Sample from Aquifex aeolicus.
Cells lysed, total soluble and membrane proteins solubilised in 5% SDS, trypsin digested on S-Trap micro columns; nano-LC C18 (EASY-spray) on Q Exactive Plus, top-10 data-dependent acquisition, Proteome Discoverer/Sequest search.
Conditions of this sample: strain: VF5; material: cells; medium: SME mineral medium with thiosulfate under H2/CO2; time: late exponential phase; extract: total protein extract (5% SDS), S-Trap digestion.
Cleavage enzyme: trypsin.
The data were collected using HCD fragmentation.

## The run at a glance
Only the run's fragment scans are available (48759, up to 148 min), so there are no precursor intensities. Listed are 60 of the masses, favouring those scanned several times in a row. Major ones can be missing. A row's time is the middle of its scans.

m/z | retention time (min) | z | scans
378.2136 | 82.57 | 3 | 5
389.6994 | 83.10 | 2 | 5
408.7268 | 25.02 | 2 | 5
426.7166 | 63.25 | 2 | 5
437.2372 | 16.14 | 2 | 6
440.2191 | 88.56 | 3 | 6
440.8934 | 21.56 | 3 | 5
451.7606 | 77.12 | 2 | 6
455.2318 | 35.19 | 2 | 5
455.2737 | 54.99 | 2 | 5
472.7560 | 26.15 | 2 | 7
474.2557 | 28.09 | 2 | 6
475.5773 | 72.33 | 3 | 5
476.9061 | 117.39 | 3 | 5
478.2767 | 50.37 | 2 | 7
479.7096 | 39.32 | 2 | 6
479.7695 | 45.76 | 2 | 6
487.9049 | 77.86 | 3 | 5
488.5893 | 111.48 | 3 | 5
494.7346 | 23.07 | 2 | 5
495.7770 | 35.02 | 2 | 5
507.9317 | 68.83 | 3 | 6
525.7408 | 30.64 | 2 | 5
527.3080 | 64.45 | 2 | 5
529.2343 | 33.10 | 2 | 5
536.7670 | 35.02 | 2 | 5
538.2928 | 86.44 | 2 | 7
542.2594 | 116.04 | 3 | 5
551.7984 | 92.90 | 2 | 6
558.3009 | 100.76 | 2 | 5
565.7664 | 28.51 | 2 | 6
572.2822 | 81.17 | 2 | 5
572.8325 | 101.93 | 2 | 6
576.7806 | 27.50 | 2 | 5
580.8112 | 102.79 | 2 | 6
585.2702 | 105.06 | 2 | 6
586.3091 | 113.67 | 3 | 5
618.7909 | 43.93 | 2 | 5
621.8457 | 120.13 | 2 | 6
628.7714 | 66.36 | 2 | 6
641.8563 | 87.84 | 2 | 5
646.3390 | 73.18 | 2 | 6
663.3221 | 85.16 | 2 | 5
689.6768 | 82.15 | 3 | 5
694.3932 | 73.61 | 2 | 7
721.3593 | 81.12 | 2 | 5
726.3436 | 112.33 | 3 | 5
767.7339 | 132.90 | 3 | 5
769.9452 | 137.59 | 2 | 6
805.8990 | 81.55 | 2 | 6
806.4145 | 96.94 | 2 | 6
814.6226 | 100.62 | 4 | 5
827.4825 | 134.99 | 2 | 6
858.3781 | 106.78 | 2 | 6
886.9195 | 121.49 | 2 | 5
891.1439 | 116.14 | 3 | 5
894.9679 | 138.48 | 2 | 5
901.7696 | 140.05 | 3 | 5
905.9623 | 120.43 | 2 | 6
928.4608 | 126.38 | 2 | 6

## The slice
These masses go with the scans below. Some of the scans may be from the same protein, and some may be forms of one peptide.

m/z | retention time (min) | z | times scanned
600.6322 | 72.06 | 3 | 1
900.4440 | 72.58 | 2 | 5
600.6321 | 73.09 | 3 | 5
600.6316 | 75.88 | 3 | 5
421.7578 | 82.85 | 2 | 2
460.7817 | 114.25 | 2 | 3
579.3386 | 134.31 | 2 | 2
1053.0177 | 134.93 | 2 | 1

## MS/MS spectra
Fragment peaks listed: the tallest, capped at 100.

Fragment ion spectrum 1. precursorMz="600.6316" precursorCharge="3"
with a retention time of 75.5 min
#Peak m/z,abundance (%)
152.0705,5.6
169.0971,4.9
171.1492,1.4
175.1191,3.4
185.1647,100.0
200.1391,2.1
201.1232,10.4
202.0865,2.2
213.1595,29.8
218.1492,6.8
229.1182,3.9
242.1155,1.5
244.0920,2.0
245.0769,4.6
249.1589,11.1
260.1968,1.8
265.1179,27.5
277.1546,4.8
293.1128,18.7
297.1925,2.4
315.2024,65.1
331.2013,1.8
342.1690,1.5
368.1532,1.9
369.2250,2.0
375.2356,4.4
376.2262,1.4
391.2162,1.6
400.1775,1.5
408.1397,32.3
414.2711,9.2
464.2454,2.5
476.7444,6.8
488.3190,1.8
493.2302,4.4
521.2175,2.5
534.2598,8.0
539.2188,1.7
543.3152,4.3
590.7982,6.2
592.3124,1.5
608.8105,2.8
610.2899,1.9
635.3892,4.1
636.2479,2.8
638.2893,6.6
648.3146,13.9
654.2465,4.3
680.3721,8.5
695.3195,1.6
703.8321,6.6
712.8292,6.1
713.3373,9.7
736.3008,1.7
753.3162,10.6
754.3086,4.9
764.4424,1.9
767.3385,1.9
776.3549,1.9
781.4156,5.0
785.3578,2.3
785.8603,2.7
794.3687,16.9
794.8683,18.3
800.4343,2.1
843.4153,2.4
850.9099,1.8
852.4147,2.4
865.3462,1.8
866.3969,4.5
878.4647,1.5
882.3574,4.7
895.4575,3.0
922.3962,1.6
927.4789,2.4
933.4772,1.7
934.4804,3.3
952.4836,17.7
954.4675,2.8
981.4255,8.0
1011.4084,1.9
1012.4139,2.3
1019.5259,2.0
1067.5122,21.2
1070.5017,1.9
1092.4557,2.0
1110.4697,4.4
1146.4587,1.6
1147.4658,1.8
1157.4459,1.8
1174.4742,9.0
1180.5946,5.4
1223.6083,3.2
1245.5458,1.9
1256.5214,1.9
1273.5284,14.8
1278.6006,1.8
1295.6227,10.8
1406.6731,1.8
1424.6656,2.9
Putative peptide: VEEVYKWNLEYEAK (30%)
Protein: Probable bifunctional SAT/APS kinase (sat/cysC, O67174), if the peptide is right
Assignments: y2-H2O at 200.14, a2 at 201.12, y2 at 218.15, b2 at 229.12, y4-NH3 at 493.23, y9 2+ at 590.80, y13 2+ at 850.91, y9 at 1180.59

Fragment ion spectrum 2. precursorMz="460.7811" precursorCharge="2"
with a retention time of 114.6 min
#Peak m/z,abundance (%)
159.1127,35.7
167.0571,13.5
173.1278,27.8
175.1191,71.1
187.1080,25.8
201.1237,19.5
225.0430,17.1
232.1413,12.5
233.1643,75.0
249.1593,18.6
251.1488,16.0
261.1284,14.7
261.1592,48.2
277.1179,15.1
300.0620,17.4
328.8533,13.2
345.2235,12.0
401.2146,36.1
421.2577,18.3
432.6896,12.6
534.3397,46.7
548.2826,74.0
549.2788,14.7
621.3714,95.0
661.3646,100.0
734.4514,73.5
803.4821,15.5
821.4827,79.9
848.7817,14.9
Putative peptide: VSLSLVFR (99%)
Protein: Methyltransferase type 11 domain-containing protein (aq_338, O66670)
Assignments: a2 at 159.11, SL-CO internal at 173.13, y1 at 175.12, b2 at 187.11, SL internal at 201.12, y3 at 421.26, y4 at 534.34, y5 at 621.37, y6 at 734.45, y7-H2O at 803.48, y7 at 821.48

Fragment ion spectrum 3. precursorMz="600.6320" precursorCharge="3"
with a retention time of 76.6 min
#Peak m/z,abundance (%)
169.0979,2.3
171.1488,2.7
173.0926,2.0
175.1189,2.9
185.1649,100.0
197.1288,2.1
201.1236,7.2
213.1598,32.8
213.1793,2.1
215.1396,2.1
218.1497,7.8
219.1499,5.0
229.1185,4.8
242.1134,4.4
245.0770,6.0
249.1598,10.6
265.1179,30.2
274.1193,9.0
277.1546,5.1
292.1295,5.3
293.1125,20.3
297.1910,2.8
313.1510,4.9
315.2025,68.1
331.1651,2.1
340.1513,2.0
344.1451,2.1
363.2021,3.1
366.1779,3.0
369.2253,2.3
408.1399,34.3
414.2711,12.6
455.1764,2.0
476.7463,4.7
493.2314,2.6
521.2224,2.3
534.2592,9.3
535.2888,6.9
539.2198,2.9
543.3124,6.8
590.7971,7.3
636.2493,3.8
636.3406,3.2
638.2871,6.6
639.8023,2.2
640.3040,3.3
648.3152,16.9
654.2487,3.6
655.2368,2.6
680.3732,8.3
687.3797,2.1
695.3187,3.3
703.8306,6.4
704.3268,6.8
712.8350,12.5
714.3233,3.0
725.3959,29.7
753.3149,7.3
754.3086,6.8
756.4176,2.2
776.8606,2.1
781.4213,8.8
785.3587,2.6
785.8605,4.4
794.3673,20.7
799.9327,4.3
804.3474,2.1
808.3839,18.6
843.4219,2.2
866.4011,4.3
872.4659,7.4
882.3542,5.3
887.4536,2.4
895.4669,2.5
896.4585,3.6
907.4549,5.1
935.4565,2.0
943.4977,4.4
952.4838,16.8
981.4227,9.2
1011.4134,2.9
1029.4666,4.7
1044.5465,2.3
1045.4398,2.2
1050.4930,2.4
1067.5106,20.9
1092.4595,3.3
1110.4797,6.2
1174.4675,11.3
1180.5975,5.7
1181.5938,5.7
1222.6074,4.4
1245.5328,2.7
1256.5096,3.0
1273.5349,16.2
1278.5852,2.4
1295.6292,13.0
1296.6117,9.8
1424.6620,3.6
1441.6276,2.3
Putative peptide: no confident match

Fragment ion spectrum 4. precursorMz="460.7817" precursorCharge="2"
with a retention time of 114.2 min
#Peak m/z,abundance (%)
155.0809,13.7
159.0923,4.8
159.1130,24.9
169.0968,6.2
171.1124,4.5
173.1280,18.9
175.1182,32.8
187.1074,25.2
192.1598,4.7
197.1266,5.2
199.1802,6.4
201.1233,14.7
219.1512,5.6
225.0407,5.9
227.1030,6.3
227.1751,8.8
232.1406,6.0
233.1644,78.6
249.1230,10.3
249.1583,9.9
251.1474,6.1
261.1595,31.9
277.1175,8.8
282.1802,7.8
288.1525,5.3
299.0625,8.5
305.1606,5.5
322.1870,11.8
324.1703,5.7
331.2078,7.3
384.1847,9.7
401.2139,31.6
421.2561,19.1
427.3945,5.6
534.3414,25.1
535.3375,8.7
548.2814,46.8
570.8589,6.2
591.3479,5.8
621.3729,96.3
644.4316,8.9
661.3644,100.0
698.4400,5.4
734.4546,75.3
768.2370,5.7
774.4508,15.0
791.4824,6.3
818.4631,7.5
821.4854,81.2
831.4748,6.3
The same precursor as scan 2 and at about the same time. The peaks in common include that scan's b2, y1, y3, y4, y5, y6 and y7.
Putative peptide: VSLSLVFR (99%)
Protein: Methyltransferase type 11 domain-containing protein (aq_338, O66670)
Assignments: a2 at 159.11, b2-H2O at 169.10, SL-CO internal at 173.13, y1 at 175.12, b2 at 187.11, SL internal at 201.12, b3-H2O at 282.18, SLS internal at 288.15, y2-NH3 at 305.16, y2 at 322.19, y3 at 421.26, y4 at 534.34, y5 at 621.37, y6 at 734.45, y7 at 821.49
Another precursor seems to contribute: FLIFPER (2+), giving b2 at 261.16, y3 at 401.21, y4 at 548.28, y5 at 661.36, y6 at 774.45

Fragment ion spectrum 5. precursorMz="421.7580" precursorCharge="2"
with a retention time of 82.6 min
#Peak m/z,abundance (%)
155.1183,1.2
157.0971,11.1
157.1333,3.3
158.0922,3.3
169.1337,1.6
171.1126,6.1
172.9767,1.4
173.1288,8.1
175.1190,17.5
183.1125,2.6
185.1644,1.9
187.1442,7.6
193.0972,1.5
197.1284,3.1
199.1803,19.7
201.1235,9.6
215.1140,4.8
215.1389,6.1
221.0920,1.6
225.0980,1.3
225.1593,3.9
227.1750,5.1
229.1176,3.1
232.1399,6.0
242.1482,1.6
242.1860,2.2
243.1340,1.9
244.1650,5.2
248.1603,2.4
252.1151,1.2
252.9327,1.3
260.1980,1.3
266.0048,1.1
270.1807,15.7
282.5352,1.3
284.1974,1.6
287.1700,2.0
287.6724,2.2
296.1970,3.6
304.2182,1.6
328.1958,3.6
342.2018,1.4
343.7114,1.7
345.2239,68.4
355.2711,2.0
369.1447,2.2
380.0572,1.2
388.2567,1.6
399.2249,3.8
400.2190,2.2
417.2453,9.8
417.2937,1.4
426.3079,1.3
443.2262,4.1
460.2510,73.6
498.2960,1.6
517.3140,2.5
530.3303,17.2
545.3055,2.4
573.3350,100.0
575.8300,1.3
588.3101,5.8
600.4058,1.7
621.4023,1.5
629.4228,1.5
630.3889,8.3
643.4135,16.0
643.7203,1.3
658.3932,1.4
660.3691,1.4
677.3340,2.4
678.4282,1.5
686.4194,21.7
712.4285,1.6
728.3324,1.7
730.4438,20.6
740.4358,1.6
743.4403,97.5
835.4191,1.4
Putative peptide: VGIIDIGR (99%)
Protein: Methyltransferase type 11 domain-containing protein (aq_338, O66670)
Assignments: b2 at 157.10, y1-NH3 at 158.09, GI internal at 171.11, y1 at 175.12, II-CO internal at 199.18, ID-CO internal at 201.12, y2-NH3 at 215.11, II internal at 227.18, ID internal at 229.12, y2 at 232.14, a3 at 242.19, b3 at 270.18, GII internal at 284.20, y5 2+ at 287.17, y3-NH3 at 328.20, IID internal at 342.20, y6 2+ at 343.71, y3 at 345.22, GIID internal at 399.22, y4-NH3 at 443.23, y4 at 460.25, b5 at 498.30, y5 at 573.34, y6 at 686.42, y7 at 743.44

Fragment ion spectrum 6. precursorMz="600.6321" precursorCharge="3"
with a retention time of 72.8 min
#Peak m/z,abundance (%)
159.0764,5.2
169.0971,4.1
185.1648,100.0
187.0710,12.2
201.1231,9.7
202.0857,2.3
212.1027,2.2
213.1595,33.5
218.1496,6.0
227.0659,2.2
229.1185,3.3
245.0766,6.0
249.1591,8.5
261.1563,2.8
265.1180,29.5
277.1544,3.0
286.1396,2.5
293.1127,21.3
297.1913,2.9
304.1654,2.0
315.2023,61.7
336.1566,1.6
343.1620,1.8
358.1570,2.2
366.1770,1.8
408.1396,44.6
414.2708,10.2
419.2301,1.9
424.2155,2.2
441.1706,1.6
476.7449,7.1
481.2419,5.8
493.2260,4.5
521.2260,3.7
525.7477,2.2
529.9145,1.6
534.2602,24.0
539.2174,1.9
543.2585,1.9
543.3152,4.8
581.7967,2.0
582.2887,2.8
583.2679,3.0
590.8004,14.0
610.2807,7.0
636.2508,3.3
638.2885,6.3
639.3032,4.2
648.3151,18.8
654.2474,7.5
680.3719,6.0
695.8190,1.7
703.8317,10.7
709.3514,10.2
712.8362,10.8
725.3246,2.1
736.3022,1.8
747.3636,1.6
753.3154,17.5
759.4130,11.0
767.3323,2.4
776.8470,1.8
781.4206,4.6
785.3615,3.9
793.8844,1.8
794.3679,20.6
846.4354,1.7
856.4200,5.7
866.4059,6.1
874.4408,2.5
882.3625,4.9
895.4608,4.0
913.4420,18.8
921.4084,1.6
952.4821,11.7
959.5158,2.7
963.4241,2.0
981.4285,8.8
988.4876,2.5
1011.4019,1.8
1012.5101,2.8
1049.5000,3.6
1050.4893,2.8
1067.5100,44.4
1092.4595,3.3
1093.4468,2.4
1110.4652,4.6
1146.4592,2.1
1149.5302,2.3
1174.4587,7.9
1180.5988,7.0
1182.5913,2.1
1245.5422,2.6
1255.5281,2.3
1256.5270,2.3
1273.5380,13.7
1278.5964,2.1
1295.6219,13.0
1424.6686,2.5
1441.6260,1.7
Putative peptide: unassigned

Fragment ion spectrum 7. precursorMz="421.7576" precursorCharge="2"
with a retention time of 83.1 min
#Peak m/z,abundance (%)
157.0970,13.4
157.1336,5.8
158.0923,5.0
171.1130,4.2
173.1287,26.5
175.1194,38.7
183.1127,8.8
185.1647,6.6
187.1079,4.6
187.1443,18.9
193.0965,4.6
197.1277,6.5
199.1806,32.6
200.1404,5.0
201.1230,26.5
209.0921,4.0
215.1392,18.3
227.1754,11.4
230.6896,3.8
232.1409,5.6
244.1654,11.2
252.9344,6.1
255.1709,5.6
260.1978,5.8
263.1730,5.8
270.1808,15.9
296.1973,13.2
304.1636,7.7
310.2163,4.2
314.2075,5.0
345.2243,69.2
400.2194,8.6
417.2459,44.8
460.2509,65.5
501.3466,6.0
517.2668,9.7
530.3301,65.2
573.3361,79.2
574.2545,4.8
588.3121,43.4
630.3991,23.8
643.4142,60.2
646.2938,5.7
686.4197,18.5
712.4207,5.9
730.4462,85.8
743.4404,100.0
Same precursor as scan 5. The peaks in common include scan 5's b3, y1, y2, y3, y4, y5, y6 and y7.
Putative peptide: VGIIDIGR (99%)
Protein: Methyltransferase type 11 domain-containing protein (aq_338, O66670)
Assignments: b2 at 157.10, y1-NH3 at 158.09, GI internal at 171.11, y1 at 175.12, II-CO internal at 199.18, II internal at 227.18, y2 at 232.14, b3 at 270.18, y3 at 345.22, y4 at 460.25, y5 at 573.34, y6 at 686.42, y7 at 743.44

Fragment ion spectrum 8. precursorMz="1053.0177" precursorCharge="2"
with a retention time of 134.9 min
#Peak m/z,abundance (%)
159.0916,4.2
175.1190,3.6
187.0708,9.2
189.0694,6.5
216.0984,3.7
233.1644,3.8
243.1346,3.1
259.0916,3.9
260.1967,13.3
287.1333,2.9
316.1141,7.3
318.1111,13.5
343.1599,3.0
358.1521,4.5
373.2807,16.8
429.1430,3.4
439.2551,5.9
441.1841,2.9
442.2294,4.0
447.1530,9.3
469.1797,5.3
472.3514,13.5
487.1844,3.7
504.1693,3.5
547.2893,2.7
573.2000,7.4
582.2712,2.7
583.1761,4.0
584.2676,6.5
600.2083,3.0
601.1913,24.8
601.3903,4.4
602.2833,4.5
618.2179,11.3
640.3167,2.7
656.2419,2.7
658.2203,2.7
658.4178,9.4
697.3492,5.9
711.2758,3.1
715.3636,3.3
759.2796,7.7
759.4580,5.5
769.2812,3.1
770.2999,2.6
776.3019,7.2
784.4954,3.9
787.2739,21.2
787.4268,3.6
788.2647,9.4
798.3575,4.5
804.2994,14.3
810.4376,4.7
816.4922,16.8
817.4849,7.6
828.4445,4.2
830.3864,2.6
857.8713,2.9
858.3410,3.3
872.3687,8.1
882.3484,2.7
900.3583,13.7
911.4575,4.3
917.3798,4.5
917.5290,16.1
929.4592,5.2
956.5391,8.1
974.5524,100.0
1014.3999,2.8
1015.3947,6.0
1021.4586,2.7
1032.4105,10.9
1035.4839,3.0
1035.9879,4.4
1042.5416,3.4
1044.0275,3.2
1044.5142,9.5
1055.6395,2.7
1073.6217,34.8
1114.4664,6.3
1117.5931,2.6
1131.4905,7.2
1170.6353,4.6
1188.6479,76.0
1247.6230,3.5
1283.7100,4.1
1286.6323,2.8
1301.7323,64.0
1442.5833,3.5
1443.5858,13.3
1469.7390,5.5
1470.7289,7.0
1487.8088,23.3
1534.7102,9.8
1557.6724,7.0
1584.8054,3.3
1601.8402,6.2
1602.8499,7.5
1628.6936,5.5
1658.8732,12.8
Putative peptide: MGEEGNWLDVGTGTGEVLLK (99%)
Protein: Methyltransferase type 11 domain-containing protein (aq_338, O66670)
Assignments: Imm-W at 159.09, GE internal at 187.07, b2 at 189.07, GTG internal at 216.10, EE internal at 259.09, y2 at 260.20, GEE internal at 316.11, b3 at 318.11, GNW internal at 358.15, y3 at 373.28, b4-H2O at 429.14, b4 at 447.15, y4 at 472.35, b5 at 504.17, b6-H2O at 600.21, b6-NH3 at 601.19, y5 at 601.39, b6 at 618.22, y6 at 658.42, y7 at 759.46, a7 at 776.30, b7-NH3 at 787.27, b7 at 804.30, y8 at 816.49, b8-NH3 at 900.36, b8 at 917.38, y9 at 917.53, y10-H2O at 956.54, y10 at 974.55, b9-H2O at 1014.40, b9-NH3 at 1015.39, b9 at 1032.41, p-NH3 2+ at 1044.51, y11 at 1073.62, b10 at 1131.49, y12-H2O at 1170.64, y12 at 1188.65, y13-H2O at 1283.71, y13 at 1301.73, y14 at 1487.81, y15 at 1601.84, y15 M+1 at 1602.85, y16 at 1658.87

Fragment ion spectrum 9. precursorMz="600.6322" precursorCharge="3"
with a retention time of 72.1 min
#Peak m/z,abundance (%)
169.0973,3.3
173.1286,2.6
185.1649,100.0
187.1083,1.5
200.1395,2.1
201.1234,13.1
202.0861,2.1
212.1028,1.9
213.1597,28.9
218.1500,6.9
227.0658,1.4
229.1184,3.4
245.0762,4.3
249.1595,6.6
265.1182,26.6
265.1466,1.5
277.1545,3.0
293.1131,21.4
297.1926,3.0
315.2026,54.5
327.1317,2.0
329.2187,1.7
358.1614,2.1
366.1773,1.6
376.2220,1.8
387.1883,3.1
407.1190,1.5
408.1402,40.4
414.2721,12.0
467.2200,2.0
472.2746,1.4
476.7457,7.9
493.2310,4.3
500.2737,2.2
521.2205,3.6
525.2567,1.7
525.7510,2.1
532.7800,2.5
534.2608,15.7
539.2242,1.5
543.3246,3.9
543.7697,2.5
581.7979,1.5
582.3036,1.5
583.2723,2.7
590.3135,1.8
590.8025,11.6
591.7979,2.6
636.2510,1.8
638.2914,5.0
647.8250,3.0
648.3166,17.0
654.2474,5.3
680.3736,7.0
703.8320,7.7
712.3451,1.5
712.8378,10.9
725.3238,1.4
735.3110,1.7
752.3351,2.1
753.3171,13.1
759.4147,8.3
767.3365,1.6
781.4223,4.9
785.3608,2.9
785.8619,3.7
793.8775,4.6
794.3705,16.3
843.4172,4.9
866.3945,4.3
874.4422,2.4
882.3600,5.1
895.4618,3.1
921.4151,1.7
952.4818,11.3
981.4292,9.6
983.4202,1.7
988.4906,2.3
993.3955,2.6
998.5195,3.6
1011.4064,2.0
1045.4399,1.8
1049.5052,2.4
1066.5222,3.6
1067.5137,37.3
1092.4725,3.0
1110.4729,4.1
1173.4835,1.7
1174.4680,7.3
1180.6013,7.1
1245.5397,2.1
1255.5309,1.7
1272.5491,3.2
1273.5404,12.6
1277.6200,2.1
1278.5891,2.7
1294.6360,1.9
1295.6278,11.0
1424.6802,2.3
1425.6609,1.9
Putative peptide: unassigned
Seems to contain ions of: VIYEDLNGNTHEVPAK (3+), giving b2 at 213.16, y2 at 218.15, y3 at 315.20, b3 at 376.22, y4 at 414.27, y6 at 680.37, y7 at 781.42, y8 at 895.46, y9 at 952.48, y10 at 1066.52, y12 at 1294.64

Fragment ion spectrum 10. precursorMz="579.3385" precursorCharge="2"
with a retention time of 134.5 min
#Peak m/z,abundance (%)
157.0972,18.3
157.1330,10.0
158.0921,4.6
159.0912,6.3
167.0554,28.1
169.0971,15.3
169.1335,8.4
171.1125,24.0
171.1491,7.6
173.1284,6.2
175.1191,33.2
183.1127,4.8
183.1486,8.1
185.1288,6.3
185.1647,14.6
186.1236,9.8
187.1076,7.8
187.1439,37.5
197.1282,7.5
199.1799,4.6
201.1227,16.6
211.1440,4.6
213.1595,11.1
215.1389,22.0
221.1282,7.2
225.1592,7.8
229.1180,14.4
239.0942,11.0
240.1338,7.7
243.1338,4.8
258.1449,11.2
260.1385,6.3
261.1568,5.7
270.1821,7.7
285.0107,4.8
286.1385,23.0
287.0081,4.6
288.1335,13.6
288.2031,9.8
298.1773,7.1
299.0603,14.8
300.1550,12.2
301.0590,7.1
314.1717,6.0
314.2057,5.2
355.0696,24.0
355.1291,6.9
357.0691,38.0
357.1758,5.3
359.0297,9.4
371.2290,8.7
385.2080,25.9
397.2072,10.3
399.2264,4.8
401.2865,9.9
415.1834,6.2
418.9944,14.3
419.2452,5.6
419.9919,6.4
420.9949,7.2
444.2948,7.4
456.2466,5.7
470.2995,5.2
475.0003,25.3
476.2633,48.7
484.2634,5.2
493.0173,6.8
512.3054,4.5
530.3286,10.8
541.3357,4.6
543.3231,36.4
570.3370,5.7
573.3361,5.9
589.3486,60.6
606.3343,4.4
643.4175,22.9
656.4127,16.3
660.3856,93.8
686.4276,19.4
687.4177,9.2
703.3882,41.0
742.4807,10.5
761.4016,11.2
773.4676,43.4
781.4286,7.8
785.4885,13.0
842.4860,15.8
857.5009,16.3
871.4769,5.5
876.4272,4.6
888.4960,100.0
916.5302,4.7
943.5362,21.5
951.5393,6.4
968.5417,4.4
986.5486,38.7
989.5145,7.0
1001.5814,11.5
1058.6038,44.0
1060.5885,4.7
Putative peptide: VGIDLALGMLR (99%)
Protein: Methyltransferase type 11 domain-containing protein (aq_338, O66670)
Assignments: b2 at 157.10, y1-NH3 at 158.09, y1 at 175.12, b3 at 270.18, GID internal at 286.14, y2 at 288.20, DLA internal at 300.16, b4 at 385.21, GIDL internal at 399.23, y3 at 419.25, y4 at 476.26, p-H2O 2+ at 570.34, y5 at 589.35, y6 at 660.39, y7 at 773.47, y8-NH3 at 871.48, y8 at 888.50, y9 at 1001.58, y10 at 1058.60

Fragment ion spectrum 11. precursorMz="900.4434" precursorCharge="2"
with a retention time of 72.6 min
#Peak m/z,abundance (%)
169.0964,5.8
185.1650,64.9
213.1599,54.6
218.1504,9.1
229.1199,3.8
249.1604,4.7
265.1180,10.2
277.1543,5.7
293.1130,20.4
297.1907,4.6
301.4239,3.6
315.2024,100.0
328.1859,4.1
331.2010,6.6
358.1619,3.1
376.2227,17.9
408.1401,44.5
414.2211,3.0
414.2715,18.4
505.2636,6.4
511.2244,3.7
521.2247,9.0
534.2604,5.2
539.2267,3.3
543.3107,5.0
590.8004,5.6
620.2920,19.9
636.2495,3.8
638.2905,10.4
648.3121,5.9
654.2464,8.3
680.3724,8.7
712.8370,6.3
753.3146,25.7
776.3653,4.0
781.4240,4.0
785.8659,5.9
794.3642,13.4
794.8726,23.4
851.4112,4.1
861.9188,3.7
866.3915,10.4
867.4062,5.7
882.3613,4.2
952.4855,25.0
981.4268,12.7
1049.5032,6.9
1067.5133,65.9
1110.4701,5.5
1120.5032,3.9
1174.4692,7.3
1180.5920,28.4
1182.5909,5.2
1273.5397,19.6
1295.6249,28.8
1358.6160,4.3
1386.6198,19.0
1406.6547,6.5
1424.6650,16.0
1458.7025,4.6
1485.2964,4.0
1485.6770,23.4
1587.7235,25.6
Putative peptide: unassigned

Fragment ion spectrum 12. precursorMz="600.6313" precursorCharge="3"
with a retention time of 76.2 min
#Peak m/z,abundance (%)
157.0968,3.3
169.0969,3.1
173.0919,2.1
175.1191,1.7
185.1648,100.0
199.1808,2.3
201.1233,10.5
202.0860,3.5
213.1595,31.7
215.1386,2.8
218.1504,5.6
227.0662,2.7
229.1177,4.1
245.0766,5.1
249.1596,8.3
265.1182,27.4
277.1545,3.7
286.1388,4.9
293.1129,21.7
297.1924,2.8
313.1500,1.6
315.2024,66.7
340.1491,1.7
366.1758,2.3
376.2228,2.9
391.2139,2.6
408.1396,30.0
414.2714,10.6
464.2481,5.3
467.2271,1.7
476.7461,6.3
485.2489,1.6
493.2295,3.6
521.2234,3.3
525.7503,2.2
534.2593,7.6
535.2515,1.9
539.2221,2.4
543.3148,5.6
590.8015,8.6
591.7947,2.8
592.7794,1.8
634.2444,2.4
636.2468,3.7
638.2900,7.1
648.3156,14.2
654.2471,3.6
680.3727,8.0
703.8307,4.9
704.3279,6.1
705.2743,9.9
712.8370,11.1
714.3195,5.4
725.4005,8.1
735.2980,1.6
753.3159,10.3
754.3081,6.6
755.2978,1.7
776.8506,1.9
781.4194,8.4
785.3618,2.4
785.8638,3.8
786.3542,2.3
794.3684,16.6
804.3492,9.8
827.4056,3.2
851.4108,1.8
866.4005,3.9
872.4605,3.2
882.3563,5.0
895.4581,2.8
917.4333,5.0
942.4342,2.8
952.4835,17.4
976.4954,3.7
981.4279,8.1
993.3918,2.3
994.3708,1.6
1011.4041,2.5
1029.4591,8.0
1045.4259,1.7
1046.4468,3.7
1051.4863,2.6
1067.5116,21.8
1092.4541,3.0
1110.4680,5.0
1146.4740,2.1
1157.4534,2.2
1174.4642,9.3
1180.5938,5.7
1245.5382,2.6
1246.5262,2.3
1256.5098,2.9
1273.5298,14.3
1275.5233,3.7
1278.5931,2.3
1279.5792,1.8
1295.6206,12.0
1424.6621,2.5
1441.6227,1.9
Putative peptide: VEEVYKWNLEYEAK (30%)
Protein: Probable bifunctional SAT/APS kinase (sat/cysC, O67174), if the peptide is right
Assignments: a2 at 201.12, y2 at 218.15, b2 at 229.12, b3-H2O at 340.15, y4-NH3 at 493.23, y9 2+ at 590.80, b7-NH3 at 917.43, y9 at 1180.59

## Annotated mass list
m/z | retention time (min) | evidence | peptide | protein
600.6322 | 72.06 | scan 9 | unknown | -
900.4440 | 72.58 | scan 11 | unknown | -
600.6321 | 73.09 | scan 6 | unknown | -
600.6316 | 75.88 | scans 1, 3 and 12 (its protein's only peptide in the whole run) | VEEVYKWNLEYEAK (only a guess) | sat/cysC, if the peptide is right (rests on one peptide)
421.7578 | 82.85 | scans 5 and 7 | VGIIDIGR | Methyltransferase type 11 domain-containing protein (O66670)
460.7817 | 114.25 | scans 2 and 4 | VSLSLVFR | Methyltransferase type 11 domain-containing protein (O66670)
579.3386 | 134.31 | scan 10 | VGIDLALGMLR | Methyltransferase type 11 domain-containing protein (O66670)
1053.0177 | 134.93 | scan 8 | MGEEGNWLDVGTGTGEVLLK | Methyltransferase type 11 domain-containing protein (O66670)

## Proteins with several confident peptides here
- Scans 2, 4, 5, 7, 8 and 10: 4 peptides of Methyltransferase type 11 domain-containing protein (aq_338, O66670). These scans cover residues 41-60, 68-78, 107-114 and 136-143 of its 217 residues.